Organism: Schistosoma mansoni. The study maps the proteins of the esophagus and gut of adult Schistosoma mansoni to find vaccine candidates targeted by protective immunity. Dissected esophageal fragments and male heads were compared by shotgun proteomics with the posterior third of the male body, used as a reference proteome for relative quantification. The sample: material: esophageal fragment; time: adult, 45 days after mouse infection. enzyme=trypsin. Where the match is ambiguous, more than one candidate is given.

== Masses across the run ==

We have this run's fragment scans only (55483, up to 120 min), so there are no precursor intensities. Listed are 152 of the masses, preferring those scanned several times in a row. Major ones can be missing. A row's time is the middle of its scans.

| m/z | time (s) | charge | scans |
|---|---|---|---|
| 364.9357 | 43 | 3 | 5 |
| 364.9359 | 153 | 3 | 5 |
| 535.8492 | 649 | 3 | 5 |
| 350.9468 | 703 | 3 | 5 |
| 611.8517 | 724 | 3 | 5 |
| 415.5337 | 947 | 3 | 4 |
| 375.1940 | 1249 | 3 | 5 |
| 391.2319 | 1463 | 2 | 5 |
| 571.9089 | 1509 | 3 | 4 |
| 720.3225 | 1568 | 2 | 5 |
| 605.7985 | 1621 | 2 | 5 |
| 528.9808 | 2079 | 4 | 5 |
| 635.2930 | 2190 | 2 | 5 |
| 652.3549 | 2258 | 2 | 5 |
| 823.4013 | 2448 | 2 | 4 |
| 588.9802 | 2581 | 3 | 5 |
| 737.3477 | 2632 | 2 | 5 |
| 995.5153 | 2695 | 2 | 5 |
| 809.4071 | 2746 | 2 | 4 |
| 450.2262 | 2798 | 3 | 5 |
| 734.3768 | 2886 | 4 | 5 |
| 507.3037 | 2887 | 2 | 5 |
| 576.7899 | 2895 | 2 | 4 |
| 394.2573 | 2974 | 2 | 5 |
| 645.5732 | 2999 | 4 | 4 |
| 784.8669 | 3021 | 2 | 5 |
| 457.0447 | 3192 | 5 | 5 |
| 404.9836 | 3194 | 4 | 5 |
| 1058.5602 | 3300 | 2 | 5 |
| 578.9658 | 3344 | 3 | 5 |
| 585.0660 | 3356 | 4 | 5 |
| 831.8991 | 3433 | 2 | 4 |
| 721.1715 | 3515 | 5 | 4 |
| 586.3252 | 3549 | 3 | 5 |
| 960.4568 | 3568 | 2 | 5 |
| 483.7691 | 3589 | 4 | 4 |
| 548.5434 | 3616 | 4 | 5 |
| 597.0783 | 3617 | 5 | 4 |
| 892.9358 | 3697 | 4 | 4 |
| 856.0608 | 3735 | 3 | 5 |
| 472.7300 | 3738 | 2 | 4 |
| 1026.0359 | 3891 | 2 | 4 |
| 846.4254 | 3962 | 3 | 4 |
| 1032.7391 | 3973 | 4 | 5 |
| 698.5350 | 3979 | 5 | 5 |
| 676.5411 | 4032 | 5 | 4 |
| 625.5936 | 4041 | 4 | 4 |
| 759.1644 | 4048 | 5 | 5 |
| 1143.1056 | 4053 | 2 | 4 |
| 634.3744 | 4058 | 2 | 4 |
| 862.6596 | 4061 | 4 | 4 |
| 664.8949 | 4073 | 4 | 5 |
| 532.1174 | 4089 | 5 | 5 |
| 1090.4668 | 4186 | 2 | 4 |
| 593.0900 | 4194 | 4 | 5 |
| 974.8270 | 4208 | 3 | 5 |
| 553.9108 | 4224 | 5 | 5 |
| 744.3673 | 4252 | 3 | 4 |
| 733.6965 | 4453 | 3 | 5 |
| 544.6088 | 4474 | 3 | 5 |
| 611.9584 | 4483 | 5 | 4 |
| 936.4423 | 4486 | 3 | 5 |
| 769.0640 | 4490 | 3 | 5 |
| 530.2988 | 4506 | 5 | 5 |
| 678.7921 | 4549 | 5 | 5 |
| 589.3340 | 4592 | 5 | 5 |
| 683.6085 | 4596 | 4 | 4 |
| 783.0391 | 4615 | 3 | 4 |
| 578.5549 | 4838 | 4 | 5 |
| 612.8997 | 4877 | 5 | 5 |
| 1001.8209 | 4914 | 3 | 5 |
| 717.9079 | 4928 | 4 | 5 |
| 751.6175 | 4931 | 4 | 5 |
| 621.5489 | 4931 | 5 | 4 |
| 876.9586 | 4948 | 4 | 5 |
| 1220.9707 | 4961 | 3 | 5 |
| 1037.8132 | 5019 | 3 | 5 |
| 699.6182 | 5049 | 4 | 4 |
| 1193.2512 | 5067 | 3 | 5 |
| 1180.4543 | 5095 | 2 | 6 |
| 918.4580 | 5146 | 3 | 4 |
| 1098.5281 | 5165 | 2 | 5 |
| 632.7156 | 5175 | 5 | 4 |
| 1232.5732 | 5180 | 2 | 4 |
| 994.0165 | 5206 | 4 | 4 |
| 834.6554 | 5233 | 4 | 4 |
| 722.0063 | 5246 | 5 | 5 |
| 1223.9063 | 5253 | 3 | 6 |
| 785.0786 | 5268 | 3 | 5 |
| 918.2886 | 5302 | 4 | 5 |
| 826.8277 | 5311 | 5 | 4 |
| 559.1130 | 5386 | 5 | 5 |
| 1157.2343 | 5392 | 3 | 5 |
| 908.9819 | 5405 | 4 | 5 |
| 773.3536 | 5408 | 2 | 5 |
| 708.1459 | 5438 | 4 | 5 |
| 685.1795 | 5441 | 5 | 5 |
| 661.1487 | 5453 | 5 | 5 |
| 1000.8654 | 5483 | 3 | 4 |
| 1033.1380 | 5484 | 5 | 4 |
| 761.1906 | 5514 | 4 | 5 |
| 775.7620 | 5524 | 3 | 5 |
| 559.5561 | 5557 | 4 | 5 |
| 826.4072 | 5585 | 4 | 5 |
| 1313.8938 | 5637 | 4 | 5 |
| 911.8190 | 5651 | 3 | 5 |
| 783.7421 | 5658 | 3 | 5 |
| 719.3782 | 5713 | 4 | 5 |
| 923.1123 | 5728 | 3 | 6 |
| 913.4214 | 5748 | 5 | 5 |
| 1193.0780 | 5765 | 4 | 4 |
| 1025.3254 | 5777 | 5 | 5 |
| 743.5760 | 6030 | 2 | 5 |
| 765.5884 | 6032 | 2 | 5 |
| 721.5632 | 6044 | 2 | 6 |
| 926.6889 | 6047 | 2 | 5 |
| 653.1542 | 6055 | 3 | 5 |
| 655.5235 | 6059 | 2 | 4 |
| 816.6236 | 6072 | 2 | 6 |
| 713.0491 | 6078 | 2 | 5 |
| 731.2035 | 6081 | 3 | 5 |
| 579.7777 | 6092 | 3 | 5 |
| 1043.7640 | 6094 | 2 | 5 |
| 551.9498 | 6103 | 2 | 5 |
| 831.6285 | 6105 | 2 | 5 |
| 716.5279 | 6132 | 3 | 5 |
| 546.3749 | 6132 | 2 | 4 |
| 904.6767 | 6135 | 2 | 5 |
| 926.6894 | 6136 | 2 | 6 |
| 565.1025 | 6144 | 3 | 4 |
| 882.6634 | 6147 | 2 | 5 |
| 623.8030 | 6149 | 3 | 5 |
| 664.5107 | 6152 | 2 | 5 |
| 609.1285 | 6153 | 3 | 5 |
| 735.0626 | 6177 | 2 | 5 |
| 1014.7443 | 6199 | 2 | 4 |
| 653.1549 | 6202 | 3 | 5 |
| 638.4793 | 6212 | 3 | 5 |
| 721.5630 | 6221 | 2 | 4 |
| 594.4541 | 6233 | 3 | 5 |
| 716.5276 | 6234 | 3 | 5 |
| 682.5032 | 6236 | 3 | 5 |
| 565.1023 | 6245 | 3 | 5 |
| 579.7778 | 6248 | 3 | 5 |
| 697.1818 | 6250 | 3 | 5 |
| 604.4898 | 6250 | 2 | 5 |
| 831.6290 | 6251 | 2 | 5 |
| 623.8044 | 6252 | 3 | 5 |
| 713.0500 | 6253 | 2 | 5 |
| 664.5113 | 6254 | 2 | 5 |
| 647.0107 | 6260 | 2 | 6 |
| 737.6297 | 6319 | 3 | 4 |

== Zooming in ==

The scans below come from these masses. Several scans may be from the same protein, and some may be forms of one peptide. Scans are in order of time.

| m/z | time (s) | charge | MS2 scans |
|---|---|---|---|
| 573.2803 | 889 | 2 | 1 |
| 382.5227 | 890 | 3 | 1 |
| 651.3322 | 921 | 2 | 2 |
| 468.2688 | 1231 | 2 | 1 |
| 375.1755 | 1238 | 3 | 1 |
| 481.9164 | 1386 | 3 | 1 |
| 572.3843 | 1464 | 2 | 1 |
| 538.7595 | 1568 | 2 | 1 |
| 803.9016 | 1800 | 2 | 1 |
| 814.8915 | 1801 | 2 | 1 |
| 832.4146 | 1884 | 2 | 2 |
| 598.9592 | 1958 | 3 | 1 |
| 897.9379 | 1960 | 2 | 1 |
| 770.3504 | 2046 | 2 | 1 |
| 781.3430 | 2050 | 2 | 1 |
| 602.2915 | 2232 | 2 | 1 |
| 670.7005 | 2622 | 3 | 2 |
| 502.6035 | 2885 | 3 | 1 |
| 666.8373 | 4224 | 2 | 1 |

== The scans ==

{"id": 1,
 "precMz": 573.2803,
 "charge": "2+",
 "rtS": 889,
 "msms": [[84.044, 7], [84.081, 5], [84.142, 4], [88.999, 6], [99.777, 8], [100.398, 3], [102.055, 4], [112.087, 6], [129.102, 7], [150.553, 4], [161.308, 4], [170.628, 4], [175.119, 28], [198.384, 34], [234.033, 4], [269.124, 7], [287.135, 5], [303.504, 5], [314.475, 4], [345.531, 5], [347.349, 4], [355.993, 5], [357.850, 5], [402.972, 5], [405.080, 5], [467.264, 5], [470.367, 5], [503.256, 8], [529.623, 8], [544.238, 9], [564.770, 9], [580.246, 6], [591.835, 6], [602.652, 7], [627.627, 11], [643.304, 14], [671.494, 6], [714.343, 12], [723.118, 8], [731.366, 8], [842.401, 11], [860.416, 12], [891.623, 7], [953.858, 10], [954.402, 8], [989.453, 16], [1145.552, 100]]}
Peak labels: [(175.119, "y1 +R"), (503.256, "y4 +AQE"), (731.366, "y6 +EV"), (860.416, "y7 +E"), (989.453, "y8 +E"), (544.238, "b4"), (643.304, "b5 +V"), (714.343, "b6 +A"), (842.401, "b7 +Q"), (287.135, "y2-17"), (269.124, "b2-17"), (564.770, "p-17^2"), (1145.552, "p"), (84.044, "immonium E-18"), (102.055, "immonium E"), (112.087, "immonium R-17")]
Likeliest peptide: REEEVAQER, 0.99

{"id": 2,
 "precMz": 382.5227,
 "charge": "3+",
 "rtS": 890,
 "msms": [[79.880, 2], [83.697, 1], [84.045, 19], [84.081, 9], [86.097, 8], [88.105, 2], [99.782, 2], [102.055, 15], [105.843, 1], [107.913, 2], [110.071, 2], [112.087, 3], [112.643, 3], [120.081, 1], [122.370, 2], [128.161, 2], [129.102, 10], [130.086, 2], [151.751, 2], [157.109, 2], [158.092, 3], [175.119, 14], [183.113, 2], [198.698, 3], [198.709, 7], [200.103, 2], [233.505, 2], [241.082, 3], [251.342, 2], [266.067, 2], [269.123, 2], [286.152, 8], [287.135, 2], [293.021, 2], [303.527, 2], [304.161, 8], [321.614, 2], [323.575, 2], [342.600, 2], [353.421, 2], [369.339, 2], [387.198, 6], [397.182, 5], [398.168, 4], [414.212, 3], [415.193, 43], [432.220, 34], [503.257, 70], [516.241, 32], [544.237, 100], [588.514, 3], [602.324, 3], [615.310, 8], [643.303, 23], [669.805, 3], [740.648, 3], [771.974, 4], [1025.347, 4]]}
Same neutral mass as scan 1, at another charge and at about the same time. Recurring here: scan 1's b4, b5, y1 and y4.
Peak labels: [(175.119, "y1 +R"), (304.161, "y2 +E"), (432.220, "y3 +Q"), (503.257, "y4 +A"), (602.324, "y5 +V"), (286.152, "b2 +RE"), (415.193, "b3 +E"), (544.237, "b4 +E"), (643.303, "b5 +V"), (157.109, "y1-18"), (158.092, "y1-17"), (287.135, "y2-17"), (414.212, "y3-18"), (269.123, "b2-17"), (397.182, "b3-18"), (398.168, "b3-17"), (387.198, "a3"), (516.241, "a4"), (615.310, "a5"), (200.103, "internal-AQ"), (84.045, "immonium E-18"), (102.055, "immonium E"), (112.087, "immonium R-17")]
Likeliest peptide: REEEVAQER, 0.99

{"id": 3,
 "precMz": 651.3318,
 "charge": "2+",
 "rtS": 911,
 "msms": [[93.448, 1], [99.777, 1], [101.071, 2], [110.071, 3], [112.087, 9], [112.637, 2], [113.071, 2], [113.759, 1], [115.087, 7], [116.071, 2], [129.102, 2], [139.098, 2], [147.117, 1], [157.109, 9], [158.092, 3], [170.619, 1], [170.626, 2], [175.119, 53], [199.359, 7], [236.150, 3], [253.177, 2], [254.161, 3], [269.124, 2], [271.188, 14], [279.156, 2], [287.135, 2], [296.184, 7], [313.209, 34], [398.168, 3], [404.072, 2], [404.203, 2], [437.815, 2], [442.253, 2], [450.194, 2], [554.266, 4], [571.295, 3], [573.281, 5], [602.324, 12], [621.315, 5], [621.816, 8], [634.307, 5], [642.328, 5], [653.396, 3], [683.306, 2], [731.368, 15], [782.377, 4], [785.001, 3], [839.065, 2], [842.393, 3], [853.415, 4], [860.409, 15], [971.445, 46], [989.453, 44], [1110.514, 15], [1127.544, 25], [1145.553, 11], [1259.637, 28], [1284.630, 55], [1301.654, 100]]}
Relative to scan 2, this peptide measures about 156.10 Da heavier. Shared peaks include that scan's y1 and y5. Shifted by that mass: scan 2's b2 to 442.253 (b3 here), b3 to 571.295 (b4 here).
Peak labels: [(175.119, "y1 +R"), (602.324, "y5"), (731.368, "y6 +E"), (860.409, "y7 +E"), (989.453, "y8 +E"), (1145.553, "y9 +R"), (573.281, "y9^2"), (313.209, "b2 +RR"), (442.253, "b3 +E"), (571.295, "b4 +E"), (1127.544, "b9"), (157.109, "y1-18"), (158.092, "y1-17"), (287.135, "y2-17"), (842.393, "y7-18"), (971.445, "y8-18"), (296.184, "b2-17"), (554.266, "b4-17"), (683.306, "b5-17"), (782.377, "b6-17"), (853.415, "b7-17"), (1110.514, "b9-17"), (642.328, "p-18^2"), (1301.654, "p"), (101.071, "immonium Q"), (112.087, "immonium R-17")]
Likeliest peptide: RREEEVAQER, 0.99

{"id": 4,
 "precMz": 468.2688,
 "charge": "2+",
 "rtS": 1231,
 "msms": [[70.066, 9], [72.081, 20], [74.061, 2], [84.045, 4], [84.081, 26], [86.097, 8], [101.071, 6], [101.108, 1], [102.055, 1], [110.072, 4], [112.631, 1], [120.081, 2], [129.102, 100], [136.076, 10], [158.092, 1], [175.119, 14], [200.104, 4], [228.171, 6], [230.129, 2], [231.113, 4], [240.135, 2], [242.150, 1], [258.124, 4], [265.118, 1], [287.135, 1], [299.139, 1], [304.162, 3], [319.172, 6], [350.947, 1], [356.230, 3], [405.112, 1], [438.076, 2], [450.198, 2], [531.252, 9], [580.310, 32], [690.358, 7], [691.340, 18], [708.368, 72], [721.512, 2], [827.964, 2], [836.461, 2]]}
Peak labels: [(175.119, "y1 +R"), (304.162, "y2 +E"), (580.310, "y4 +LY"), (708.368, "y5 +Q"), (836.461, "y6 +K"), (228.171, "b2 +VK"), (356.230, "b3 +Q"), (158.092, "y1-17"), (287.135, "y2-17"), (450.198, "y3-17"), (690.358, "y5-18"), (691.340, "y5-17"), (242.150, "internal-QL"), (72.081, "immonium V"), (84.045, "immonium E-18"), (84.081, "immonium K-17"), (86.097, "immonium L/I"), (101.071, "immonium Q"), (101.108, "immonium K"), (102.055, "immonium E"), (136.076, "immonium Y")]
Likeliest peptide: VKQLYER, 0.99

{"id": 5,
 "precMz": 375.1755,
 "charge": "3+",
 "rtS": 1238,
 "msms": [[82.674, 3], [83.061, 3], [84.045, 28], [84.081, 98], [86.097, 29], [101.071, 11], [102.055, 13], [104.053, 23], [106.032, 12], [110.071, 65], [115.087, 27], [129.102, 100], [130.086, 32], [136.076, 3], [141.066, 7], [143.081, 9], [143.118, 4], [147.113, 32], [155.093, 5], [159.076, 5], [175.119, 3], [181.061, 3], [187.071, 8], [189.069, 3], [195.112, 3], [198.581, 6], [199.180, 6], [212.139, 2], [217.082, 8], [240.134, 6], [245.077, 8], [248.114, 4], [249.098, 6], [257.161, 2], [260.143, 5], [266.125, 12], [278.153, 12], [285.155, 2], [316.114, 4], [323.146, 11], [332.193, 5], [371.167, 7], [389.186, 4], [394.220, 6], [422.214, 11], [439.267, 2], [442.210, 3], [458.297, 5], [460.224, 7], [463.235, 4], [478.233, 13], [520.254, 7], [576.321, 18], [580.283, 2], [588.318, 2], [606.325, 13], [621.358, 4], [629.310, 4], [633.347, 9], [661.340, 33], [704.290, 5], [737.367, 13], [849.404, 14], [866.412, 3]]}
Peak labels: [(147.113, "y1 +K"), (278.153, "y2 +M"), (478.233, "y4 +AE"), (606.325, "y5 +K"), (737.367, "y6 +M"), (866.412, "y7 +E"), (143.081, "b2 +AA"), (129.102, "y1-18"), (130.086, "y1-17"), (260.143, "y2-18"), (389.186, "y3-18"), (460.224, "y4-18"), (588.318, "y5-18"), (115.087, "a2"), (316.114, "internal-ADE"), (84.045, "immonium E-18"), (84.081, "immonium K-17"), (102.055, "immonium E"), (104.053, "immonium M")]
Likeliest peptide: AADEMKAEMK, 0.99

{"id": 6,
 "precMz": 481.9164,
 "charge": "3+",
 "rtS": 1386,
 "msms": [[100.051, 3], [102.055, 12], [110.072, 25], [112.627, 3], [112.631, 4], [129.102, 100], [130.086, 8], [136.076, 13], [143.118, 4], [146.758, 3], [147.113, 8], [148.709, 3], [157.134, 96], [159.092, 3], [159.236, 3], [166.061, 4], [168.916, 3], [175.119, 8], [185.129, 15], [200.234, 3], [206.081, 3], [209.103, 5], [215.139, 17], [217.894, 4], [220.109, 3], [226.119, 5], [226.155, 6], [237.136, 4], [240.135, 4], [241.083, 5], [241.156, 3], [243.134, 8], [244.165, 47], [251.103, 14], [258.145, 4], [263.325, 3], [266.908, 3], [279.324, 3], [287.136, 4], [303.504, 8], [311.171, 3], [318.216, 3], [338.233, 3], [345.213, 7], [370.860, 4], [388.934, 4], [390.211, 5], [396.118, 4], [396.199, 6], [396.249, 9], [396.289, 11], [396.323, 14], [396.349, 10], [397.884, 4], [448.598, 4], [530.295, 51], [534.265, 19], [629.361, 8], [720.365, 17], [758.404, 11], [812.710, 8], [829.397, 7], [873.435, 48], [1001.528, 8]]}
Peak labels: [(147.113, "y1 +K"), (244.165, "y2 +P"), (345.213, "y3 +T"), (530.295, "y5 +AN"), (629.361, "y6 +V"), (758.404, "y7 +E"), (873.435, "y8 +D"), (1001.528, "y9 +K"), (185.129, "b2 +AL"), (129.102, "y1-18"), (130.086, "y1-17"), (226.155, "y2-18"), (157.134, "a2"), (215.139, "internal-LE-28"), (240.135, "internal-EK-18"), (243.134, "internal-LE"), (258.145, "internal-EK"), (287.136, "internal-ANT"), (102.055, "immonium E")]
Likeliest peptide: ALEEKDEVANTPK, 0.99

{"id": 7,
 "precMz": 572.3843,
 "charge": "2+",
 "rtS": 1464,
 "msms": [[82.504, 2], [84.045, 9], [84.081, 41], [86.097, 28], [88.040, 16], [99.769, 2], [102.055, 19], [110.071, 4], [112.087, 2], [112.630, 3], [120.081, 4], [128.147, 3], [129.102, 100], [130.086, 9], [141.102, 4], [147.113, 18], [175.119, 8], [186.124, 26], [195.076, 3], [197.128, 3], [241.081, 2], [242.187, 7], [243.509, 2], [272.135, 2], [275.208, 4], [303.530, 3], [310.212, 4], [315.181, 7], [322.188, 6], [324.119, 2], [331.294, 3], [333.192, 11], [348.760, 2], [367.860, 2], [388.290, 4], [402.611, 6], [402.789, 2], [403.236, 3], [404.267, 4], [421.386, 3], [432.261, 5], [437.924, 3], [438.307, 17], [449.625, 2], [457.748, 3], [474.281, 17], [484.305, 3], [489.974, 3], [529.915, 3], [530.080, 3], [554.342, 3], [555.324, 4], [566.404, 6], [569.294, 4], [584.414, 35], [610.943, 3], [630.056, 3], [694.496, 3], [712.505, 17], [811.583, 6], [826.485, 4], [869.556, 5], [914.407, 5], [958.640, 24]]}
Peak labels: [(147.113, "y1 +K"), (275.208, "y2 +K"), (388.290, "y3 +L"), (584.414, "y5 +PV"), (712.505, "y6 +K"), (811.583, "y7 +V"), (958.640, "y8 +F"), (186.124, "b2 +GK"), (333.192, "b3 +F"), (432.261, "b4 +V"), (869.556, "b8"), (129.102, "y1-18"), (130.086, "y1-17"), (315.181, "b3-18"), (404.267, "a4"), (310.212, "internal-PVL"), (438.307, "internal-KPVL"), (84.081, "immonium K-17"), (86.097, "immonium L/I"), (120.081, "immonium F")]
Likeliest peptide: GKFVKPVLKK, 0.99

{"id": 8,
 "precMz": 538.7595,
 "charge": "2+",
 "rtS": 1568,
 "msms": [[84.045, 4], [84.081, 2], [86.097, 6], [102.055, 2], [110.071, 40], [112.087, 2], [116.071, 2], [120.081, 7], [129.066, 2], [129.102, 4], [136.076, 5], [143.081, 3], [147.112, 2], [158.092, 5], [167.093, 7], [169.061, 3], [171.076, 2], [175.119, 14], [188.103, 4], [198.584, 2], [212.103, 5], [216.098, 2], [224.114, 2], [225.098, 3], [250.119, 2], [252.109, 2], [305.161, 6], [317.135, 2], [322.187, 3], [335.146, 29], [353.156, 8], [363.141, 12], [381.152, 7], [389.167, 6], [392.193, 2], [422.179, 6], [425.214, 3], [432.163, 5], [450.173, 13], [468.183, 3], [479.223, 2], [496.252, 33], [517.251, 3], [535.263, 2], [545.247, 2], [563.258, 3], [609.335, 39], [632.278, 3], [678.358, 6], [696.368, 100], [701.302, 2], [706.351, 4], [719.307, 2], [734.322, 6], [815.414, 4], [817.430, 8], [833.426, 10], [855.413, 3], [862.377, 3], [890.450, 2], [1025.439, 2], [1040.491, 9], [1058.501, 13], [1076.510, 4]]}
Peak labels: [(175.119, "y1 +R"), (322.187, "y2 +F"), (496.252, "y4 +SS"), (609.335, "y5 +L"), (696.368, "y6 +S"), (833.426, "y7 +H"), (890.450, "y8 +G"), (381.152, "b4"), (468.183, "b5 +S"), (158.092, "y1-17"), (305.161, "y2-17"), (392.193, "y3-17"), (479.223, "y4-17"), (678.358, "y6-18"), (815.414, "y7-18"), (169.061, "b2-18"), (363.141, "b4-18"), (450.173, "b5-18"), (563.258, "b6-18"), (102.055, "a1"), (216.098, "a3"), (353.156, "a4"), (1076.510, "p"), (225.098, "internal-HS"), (252.109, "internal-GGH"), (84.045, "immonium E-18"), (86.097, "immonium L/I"), (110.071, "immonium H"), (112.087, "immonium R-17"), (120.081, "immonium F")]
Likeliest peptide: EGGHSLSSFR, 0.99
Another precursor seems to contribute: NTPNYYQGHDYSR, 3+, precursor 538.90. Ions: y3 425.214, y6 734.322, y7 862.377, y8 1025.439

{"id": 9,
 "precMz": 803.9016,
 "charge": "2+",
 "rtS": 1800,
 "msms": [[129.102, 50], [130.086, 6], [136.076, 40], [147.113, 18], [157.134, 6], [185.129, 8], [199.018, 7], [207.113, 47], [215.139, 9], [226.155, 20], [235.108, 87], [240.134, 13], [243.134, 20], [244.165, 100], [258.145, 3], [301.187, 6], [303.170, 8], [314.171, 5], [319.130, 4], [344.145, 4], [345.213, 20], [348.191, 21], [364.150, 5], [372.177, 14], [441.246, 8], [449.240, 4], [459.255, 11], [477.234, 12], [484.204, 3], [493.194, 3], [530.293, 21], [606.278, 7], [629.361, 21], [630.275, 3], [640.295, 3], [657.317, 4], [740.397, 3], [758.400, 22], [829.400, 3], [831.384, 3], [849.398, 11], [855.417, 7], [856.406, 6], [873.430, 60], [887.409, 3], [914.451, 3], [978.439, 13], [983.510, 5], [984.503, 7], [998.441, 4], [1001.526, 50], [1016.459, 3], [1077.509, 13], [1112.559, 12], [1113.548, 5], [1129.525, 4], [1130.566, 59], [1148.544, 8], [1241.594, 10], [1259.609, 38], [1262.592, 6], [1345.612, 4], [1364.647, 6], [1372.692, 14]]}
Against scan 6, the neutral mass is about 163.06 Da heavier. Shared peaks include scan 6's y1, y2, y3, y5, y6, y7, y8 and y9. Moved by the same mass: scan 6's b2 to 348.191 (b3 here).
Peak labels: [(147.113, "y1 +K"), (244.165, "y2 +P"), (345.213, "y3 +T"), (459.255, "y4 +N"), (530.293, "y5 +A"), (629.361, "y6 +V"), (758.400, "y7 +E"), (873.430, "y8 +D"), (1001.526, "y9 +K"), (1130.566, "y10 +E"), (1259.609, "y11 +E"), (1372.692, "y12 +L"), (235.108, "b2 +YA"), (348.191, "b3 +L"), (477.234, "b4 +E"), (606.278, "b5 +E"), (849.398, "b7 +KD"), (978.439, "b8 +E"), (1077.509, "b9 +V"), (1148.544, "b10 +A"), (1262.592, "b11 +N"), (129.102, "y1-18"), (130.086, "y1-17"), (226.155, "y2-18"), (441.246, "y4-18"), (740.397, "y7-18"), (855.417, "y8-18"), (856.406, "y8-17"), (983.510, "y9-18"), (984.503, "y9-17"), (1112.559, "y10-18"), (1113.548, "y10-17"), (1241.594, "y11-18"), (831.384, "b7-18"), (207.113, "a2"), (449.240, "a4"), (157.134, "internal-AL-28"), (185.129, "internal-AL"), (215.139, "internal-LE-28"), (240.134, "internal-EK-18"), (243.134, "internal-LE"), (258.145, "internal-EK"), (314.171, "internal-ALE"), (344.145, "internal-DEV"), (372.177, "internal-LEE"), (136.076, "immonium Y")]
Likeliest peptide: YALEEKDEVANTPK, 0.99

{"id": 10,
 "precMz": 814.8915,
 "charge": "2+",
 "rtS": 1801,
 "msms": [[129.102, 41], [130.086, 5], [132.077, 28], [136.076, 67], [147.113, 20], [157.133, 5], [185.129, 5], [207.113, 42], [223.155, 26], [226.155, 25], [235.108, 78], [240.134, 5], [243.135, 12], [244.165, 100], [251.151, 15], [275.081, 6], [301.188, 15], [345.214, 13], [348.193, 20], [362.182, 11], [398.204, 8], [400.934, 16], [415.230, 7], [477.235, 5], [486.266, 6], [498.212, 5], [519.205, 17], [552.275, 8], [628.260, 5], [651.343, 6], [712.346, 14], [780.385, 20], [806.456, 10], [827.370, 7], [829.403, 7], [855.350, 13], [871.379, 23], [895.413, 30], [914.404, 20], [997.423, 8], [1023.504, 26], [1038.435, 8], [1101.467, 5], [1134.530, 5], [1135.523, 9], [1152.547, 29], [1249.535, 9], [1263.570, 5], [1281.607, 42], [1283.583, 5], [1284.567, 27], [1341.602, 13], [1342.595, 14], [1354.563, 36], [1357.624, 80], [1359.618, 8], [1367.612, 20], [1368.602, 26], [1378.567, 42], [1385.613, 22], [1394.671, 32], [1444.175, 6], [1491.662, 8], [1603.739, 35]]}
Peak labels: no ion series assigned
Likeliest peptide: not identified

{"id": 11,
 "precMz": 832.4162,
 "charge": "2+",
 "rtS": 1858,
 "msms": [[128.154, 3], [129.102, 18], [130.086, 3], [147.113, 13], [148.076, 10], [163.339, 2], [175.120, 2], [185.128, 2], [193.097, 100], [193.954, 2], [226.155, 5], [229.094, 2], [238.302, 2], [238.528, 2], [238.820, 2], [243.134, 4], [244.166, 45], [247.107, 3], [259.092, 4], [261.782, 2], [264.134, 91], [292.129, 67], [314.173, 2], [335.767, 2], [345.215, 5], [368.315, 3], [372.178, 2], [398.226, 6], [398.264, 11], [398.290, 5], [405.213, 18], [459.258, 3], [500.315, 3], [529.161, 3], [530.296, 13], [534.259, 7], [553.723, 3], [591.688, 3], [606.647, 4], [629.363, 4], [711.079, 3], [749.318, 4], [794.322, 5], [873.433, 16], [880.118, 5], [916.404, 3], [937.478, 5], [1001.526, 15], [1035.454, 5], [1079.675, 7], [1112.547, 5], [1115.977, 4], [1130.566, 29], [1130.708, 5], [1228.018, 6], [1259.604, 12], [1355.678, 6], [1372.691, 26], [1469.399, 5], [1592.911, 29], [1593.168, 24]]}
Against scan 9, the neutral mass is about 57.03 Da heavier. The peaks in common include that scan's y4, y5, y6, y8, y9, y10, y11 and y12. Moved by the same mass: that scan's b2 to 292.129, b3 to 405.213, b4 to 534.259, b8 to 1035.454.
Peak labels: [(147.113, "y1 +K"), (244.166, "y2 +P"), (345.215, "y3 +T"), (459.258, "y4 +N"), (530.296, "y5 +A"), (629.363, "y6 +V"), (873.433, "y8 +DE"), (1001.526, "y9 +K"), (1130.566, "y10 +E"), (1259.604, "y11 +E"), (1372.691, "y12 +L"), (292.129, "b2 +[Carbamidomethyl]-YA"), (405.213, "b3 +L"), (534.259, "b4 +E"), (1035.454, "b8"), (129.102, "y1-18"), (130.086, "y1-17"), (226.155, "y2-18"), (1112.547, "y10-18"), (1355.678, "y12-17"), (193.097, "a1"), (264.134, "a2"), (185.128, "internal-AL"), (243.134, "internal-LE"), (259.092, "internal-EE"), (314.173, "internal-ALE"), (372.178, "internal-LEE")]
Likeliest peptide: [Carbamidomethyl]-YALEEKDEVANTPK, 0.75

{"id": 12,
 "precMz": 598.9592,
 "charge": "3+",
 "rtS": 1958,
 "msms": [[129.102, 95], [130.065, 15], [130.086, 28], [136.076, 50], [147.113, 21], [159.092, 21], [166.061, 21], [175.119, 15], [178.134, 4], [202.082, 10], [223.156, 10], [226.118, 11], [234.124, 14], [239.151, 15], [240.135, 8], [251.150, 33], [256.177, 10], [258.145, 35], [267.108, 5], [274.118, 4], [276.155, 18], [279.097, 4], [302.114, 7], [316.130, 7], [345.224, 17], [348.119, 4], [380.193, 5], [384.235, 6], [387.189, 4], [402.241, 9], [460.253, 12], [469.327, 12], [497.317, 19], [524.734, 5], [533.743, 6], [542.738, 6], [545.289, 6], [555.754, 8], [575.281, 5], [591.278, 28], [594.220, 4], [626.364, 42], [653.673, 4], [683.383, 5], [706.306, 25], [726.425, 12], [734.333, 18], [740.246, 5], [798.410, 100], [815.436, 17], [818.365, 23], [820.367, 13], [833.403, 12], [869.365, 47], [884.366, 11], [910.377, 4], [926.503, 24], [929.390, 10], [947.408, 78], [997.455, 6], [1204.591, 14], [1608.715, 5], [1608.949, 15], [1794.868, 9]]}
Peak labels: [(147.113, "y1 +K"), (276.155, "y2 +E"), (591.278, "y4 +WE"), (706.306, "y5 +D"), (869.365, "y6 +Y"), (997.455, "y7 +K"), (256.177, "b2 +VR"), (384.235, "b3 +Q"), (497.317, "b4 +L"), (626.364, "b5 +E"), (683.383, "b6 +G"), (798.410, "b7 +D"), (926.503, "b8 +K"), (545.289, "b9^2 +Y"), (1204.591, "b10 +D"), (129.102, "y1-18"), (130.086, "y1-17"), (258.145, "y2-18"), (387.189, "y3-18"), (239.151, "b2-17"), (469.327, "a4"), (1794.868, "p"), (274.118, "internal-DW-28"), (279.097, "internal-YD"), (302.114, "internal-DW"), (316.130, "internal-WE"), (594.220, "internal-YDWE"), (136.076, "immonium Y"), (159.092, "immonium W")]
Likeliest peptide: VRQLEGDKYDWEEK, 0.99

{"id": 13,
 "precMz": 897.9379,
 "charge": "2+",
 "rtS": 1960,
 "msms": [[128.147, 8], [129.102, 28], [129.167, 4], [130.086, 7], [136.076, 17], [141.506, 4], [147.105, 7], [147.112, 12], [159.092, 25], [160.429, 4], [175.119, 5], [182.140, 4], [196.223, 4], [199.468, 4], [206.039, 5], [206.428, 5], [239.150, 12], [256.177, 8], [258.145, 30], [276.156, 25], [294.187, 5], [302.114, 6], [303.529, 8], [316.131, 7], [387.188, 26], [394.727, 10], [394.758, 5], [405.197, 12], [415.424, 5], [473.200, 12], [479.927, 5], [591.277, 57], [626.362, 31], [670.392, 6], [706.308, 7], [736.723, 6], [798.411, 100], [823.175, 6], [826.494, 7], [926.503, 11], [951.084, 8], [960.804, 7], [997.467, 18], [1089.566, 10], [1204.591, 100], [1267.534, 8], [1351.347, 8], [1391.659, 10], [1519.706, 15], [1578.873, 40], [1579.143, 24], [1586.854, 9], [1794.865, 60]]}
Same neutral mass as scan 12, at another charge and at about the same time. Shared peaks include scan 12's b7, b8, b10, y1, y2, y4, y5 and y7.
Peak labels: [(147.112, "y1 +K"), (276.156, "y2 +E"), (405.197, "y3 +E"), (591.277, "y4 +W"), (706.308, "y5 +D"), (997.467, "y7 +KY"), (256.177, "b2 +VR"), (626.362, "b5 +QLE"), (798.411, "b7 +GD"), (926.503, "b8 +K"), (1089.566, "b9 +Y"), (1204.591, "b10 +D"), (1519.706, "b12 +WE"), (129.102, "y1-18"), (130.086, "y1-17"), (258.145, "y2-18"), (387.188, "y3-18"), (239.150, "b2-17"), (1794.865, "p"), (302.114, "internal-DW"), (316.131, "internal-WE"), (136.076, "immonium Y"), (159.092, "immonium W")]
Likeliest peptide: VRQLEGDKYDWEEK, 0.99

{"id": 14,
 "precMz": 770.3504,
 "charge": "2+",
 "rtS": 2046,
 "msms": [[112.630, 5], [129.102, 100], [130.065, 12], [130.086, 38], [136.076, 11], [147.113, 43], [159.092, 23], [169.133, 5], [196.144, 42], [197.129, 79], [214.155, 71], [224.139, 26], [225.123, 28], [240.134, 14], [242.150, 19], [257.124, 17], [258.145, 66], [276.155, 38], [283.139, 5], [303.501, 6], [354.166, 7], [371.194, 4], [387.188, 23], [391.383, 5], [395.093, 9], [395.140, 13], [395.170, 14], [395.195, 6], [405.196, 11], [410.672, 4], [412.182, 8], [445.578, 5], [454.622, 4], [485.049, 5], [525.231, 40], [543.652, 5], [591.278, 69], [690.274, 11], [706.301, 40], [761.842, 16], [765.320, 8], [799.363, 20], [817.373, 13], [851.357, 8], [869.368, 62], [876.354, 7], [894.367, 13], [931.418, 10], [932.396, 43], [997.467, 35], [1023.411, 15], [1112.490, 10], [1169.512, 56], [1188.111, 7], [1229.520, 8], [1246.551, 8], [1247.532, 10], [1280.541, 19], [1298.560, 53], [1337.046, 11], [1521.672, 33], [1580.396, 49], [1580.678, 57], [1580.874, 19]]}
Against scan 12, this peptide measures about 255.17 Da lighter. Shared peaks include that scan's y1, y2, y4, y5, y6 and y7. Shifted by that mass: scan 12's b4 to 242.150 (b2 here), b5 to 371.194 (b3 here).
Peak labels: [(147.113, "y1 +K"), (276.155, "y2 +E"), (405.196, "y3 +E"), (591.278, "y4 +W"), (706.301, "y5 +D"), (869.368, "y6 +Y"), (997.467, "y7 +K"), (1112.490, "y8 +D"), (1169.512, "y9 +G"), (1298.560, "y10 +E"), (242.150, "b2 +QL"), (371.194, "b3 +E"), (129.102, "y1-18"), (130.086, "y1-17"), (258.145, "y2-18"), (387.188, "y3-18"), (851.357, "y6-18"), (1280.541, "y10-18"), (224.139, "b2-18"), (225.123, "b2-17"), (354.166, "b3-17"), (525.231, "b5-18"), (817.373, "b7-17"), (931.418, "b8-18"), (932.396, "b8-17"), (1246.551, "b10-18"), (1247.532, "b10-17"), (214.155, "a2"), (761.842, "p-17^2"), (136.076, "immonium Y"), (159.092, "immonium W")]
Likeliest peptide: QLEGDKYDWEEK, 0.99

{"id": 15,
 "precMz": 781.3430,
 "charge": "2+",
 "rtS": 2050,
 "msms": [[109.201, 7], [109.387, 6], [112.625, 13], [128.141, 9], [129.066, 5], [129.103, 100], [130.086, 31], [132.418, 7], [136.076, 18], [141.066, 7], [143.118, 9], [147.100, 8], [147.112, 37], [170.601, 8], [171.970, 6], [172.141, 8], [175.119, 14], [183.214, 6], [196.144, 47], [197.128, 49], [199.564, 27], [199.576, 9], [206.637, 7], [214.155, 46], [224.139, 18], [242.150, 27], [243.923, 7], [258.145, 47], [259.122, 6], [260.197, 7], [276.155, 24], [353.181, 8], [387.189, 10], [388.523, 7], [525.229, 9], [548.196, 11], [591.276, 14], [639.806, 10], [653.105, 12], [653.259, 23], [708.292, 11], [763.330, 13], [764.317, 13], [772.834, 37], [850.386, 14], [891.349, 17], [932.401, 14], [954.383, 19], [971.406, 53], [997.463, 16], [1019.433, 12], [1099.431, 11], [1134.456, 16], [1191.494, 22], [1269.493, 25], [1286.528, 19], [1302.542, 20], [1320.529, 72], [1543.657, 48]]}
Relative to scan 14, this peptide measures about 21.99 Da heavier. Shared peaks include that scan's b2, y1, y2 and y4. Shifted by that mass: scan 14's y6 to 891.349, y7 to 1019.433, y8 to 1134.456, y9 to 1191.494, y10 to 1320.529.
Peak labels: [(147.112, "y1 +K"), (276.155, "y2 +E"), (591.276, "y4 +WE"), (891.349, "y6 +YD[Cation:Na]"), (1019.433, "y7 +K"), (1134.456, "y8 +D"), (1191.494, "y9 +G"), (1320.529, "y10 +E"), (242.150, "b2 +QL"), (971.406, "b8"), (1286.528, "b10 +WE"), (708.292, "b11^2 +E"), (129.103, "y1-18"), (130.086, "y1-17"), (258.145, "y2-18"), (387.189, "y3-18"), (224.139, "b2-18"), (353.181, "b3-18"), (525.229, "b5-18"), (954.383, "b8-17"), (1269.493, "b10-17"), (214.155, "a2"), (772.834, "p-17^2"), (136.076, "immonium Y")]
Likeliest peptide: QLEGDKYDWEEK and a sodium ion in place of a proton (+21.982 Da), position not fixed by the fragments, 0.90

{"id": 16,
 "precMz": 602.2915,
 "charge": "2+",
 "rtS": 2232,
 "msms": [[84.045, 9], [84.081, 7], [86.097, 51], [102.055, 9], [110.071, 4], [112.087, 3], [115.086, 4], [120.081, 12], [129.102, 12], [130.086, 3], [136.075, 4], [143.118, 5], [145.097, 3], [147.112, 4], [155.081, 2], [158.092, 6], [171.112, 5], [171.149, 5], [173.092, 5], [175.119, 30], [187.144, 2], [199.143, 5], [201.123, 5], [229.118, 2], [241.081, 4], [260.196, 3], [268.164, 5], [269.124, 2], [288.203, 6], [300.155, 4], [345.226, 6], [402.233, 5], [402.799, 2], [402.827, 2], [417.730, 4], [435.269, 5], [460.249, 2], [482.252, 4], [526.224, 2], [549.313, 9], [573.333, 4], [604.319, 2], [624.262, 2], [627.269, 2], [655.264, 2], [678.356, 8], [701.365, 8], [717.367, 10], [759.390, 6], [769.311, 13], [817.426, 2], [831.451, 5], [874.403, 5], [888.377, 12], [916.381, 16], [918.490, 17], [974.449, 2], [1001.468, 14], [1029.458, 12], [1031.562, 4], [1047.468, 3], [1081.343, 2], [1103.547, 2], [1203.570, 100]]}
Peak labels: [(175.119, "y1 +R"), (288.203, "y2 +L"), (435.269, "y3 +F"), (549.313, "y4 +N"), (678.356, "y5 +E"), (417.730, "y6^2 +R"), (482.252, "y7^2 +E"), (241.081, "b2 +[Gln->pyro-Glu]-QE"), (526.224, "b4 +ER"), (655.264, "b5 +E"), (769.311, "b6 +N"), (916.381, "b7 +F"), (1029.458, "b8 +L"), (158.092, "y1-17"), (817.426, "y6-17"), (84.045, "a1"), (627.269, "a5"), (888.377, "a7"), (1001.468, "a8"), (1203.570, "p"), (86.097, "immonium L/I"), (102.055, "immonium E"), (112.087, "immonium R-17"), (120.081, "immonium F")]
Likeliest peptide: [Gln->pyro-Glu]-QEERENFLR, 0.99

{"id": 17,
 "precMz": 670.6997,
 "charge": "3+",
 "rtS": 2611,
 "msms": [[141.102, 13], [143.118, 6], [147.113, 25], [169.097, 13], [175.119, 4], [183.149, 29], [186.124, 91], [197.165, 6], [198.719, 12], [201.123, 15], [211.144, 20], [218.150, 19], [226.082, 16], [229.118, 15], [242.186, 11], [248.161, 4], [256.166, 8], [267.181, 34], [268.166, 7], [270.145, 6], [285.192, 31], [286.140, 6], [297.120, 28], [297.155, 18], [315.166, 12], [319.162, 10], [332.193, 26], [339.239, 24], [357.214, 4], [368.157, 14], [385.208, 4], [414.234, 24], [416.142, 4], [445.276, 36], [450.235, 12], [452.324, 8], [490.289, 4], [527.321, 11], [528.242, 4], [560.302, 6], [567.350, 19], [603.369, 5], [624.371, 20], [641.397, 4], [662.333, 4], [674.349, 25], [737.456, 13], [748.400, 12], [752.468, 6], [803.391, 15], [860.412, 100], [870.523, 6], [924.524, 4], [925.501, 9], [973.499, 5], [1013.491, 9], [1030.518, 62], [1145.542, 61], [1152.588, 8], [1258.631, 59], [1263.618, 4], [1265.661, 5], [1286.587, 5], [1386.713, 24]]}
Peak labels: [(147.113, "y1 +K"), (218.150, "y2 +A"), (332.193, "y3 +N"), (445.276, "y4 +L"), (560.302, "y5 +D"), (674.349, "y6 +N"), (803.391, "y7 +E"), (860.412, "y8 +G"), (973.499, "y9 +L"), (1030.518, "y10 +G"), (1145.542, "y11 +D"), (1258.631, "y12 +L"), (1386.713, "y13 +K"), (186.124, "b2 +GK"), (285.192, "b3 +V"), (414.234, "b4 +E"), (624.371, "b6 +PL"), (752.468, "b7 +K"), (201.123, "y2-17"), (315.166, "y3-17"), (1013.491, "y10-17"), (169.097, "b2-17"), (267.181, "b3-18"), (268.166, "b3-17"), (183.149, "internal-PL-28"), (211.144, "internal-PL"), (229.118, "internal-VE"), (242.186, "internal-LK"), (286.140, "internal-LDG"), (339.239, "internal-PLK"), (357.214, "internal-KVE"), (416.142, "internal-GEND"), (452.324, "internal-PLKL"), (567.350, "internal-PLKLD")]
Likeliest peptide: GKVEPLKLDGLGENDLNAK, 0.99

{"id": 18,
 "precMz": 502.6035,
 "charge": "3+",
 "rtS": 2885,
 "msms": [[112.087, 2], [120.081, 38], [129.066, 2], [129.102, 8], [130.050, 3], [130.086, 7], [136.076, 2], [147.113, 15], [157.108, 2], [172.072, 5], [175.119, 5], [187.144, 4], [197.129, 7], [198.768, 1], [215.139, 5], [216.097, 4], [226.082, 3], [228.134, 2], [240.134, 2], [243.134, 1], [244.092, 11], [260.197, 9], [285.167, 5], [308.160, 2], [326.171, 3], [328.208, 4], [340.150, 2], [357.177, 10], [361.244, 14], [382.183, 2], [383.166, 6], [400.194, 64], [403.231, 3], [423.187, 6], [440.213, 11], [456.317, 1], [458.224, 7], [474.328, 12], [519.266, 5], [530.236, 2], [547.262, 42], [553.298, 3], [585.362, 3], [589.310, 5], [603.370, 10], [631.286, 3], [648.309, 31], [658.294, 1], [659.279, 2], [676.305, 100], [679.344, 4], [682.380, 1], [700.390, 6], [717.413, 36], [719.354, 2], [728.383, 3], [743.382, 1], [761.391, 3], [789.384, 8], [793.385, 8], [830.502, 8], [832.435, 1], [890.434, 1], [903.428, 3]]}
Peak labels: [(147.113, "y1 +K"), (260.197, "y2 +I"), (361.244, "y3 +T"), (474.328, "y4 +L"), (603.370, "y5 +E"), (717.413, "y6 +N"), (830.502, "y7 +I"), (285.167, "b2 +RQ"), (400.194, "b3 +D"), (547.262, "b4 +F"), (676.305, "b5 +E"), (789.384, "b6 +I"), (903.428, "b7 +N"), (129.102, "y1-18"), (130.086, "y1-17"), (456.317, "y4-18"), (585.362, "y5-18"), (700.390, "y6-17"), (382.183, "b3-18"), (383.166, "b3-17"), (530.236, "b4-17"), (658.294, "b5-18"), (659.279, "b5-17"), (519.266, "a4"), (648.309, "a5"), (761.391, "a6"), (187.144, "internal-LT-28"), (197.129, "internal-LT-18"), (215.139, "internal-LT"), (216.097, "internal-QD-28"), (228.134, "internal-IN"), (243.134, "internal-EI"), (244.092, "internal-QD"), (357.177, "internal-EIN"), (458.224, "internal-NELT"), (112.087, "immonium R-17"), (120.081, "immonium F")]
Likeliest peptide: RQDFEINELTIK, 0.99

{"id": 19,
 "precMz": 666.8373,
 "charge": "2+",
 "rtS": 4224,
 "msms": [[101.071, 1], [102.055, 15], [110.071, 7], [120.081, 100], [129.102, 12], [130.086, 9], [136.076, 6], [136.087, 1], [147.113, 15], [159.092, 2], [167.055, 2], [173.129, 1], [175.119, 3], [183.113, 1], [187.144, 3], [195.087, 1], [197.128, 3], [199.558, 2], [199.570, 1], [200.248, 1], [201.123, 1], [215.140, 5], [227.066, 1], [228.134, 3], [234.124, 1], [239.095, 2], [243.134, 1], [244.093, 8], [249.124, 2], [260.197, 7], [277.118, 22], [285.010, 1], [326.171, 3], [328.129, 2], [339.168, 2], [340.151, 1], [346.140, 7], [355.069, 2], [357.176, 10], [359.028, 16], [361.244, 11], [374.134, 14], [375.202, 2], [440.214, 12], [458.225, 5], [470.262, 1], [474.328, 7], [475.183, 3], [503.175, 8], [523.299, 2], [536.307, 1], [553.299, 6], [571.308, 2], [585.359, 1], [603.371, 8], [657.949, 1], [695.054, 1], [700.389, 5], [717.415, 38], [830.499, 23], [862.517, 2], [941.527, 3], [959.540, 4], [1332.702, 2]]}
Against scan 18, this peptide measures about 173.13 Da lighter. The peaks in common include that scan's y1, y2, y3, y4, y5, y6 and y7. Moved by the same mass: that scan's b3 to 227.066 (b2 here), b4 to 374.134 (b3 here), b5 to 503.175 (b4 here).
Peak labels: [(147.113, "y1 +K"), (260.197, "y2 +I"), (361.244, "y3 +T"), (474.328, "y4 +L"), (603.371, "y5 +E"), (717.415, "y6 +N"), (830.499, "y7 +I"), (959.540, "y8 +E"), (227.066, "b2 +[Gln->pyro-Glu]-QD"), (374.134, "b3 +F"), (503.175, "b4 +E"), (129.102, "y1-18"), (130.086, "y1-17"), (585.359, "y5-18"), (700.389, "y6-17"), (941.527, "y8-18"), (346.140, "a3"), (475.183, "a4"), (187.144, "internal-LT-28"), (197.128, "internal-LT-18"), (215.140, "internal-LT"), (228.134, "internal-IN"), (243.134, "internal-EI"), (244.093, "internal-NE"), (249.124, "internal-FE-28"), (277.118, "internal-FE"), (339.168, "internal-EIN-18"), (357.176, "internal-EIN"), (458.225, "internal-NELT"), (470.262, "internal-INEL"), (101.071, "immonium Q"), (102.055, "immonium E"), (120.081, "immonium F")]
Likeliest peptide: [Gln->pyro-Glu]-QDFEINELTIK, 0.99

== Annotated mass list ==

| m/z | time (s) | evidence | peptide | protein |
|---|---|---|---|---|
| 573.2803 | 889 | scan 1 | REEEVAQER | Putative troponin I (G4VGQ7) |
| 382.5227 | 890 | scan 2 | REEEVAQER | Putative troponin I (G4VGQ7) |
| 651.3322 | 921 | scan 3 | RREEEVAQER | Putative troponin I (G4VGQ7) |
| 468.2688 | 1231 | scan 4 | VKQLYER | Putative troponin I (G4VGQ7) |
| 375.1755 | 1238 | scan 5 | AADEMKAEMK | Putative troponin I (G4VGQ7) |
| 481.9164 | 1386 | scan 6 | ALEEKDEVANTPK | Putative troponin I (G4VGQ7) |
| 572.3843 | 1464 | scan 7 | GKFVKPVLKK | Putative troponin I (G4VGQ7) |
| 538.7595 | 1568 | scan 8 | EGGHSLSSFR | Putative troponin I (G4VGQ7) |
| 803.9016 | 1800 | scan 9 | YALEEKDEVANTPK | Putative troponin I (G4VGQ7) |
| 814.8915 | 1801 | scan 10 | unknown | - |
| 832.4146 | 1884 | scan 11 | [Carbamidomethyl]-YALEEKDEVANTPK (uncertain) | Putative troponin I (G4VGQ7), if the peptide is right |
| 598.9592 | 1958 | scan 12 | VRQLEGDKYDWEEK | Putative troponin I (G4VGQ7) |
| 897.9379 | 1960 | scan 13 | VRQLEGDKYDWEEK | Putative troponin I (G4VGQ7) |
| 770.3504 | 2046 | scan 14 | QLEGDKYDWEEK | Putative troponin I (G4VGQ7) |
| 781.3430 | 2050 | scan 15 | QLEGDKYDWEEK with a sodium ion in place of a proton (+21.982 Da) (unlocalised) | Putative troponin I (G4VGQ7) |
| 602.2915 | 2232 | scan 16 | [Gln->pyro-Glu]-QEERENFLR | Putative troponin I (G4VGQ7) |
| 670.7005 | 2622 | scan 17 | GKVEPLKLDGLGENDLNAK | Putative troponin I (G4VGQ7) |
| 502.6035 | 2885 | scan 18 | RQDFEINELTIK | Putative troponin I (G4VGQ7) |
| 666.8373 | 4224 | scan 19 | [Gln->pyro-Glu]-QDFEINELTIK | Putative troponin I (G4VGQ7) |

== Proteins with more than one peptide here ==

- Scans 1, 2, 3, 4, 5, 6, 7, 8, 9, 12, 13, 14, 15, 16, 17, 18 and 19: 14 peptides of Putative troponin I (G4VGQ7). These scans cover residues 28-37, 85-94, 97-145, 148-159, 165-174, 189-198 and 209-222 of its 222 residues. Scan 11 may belong here too.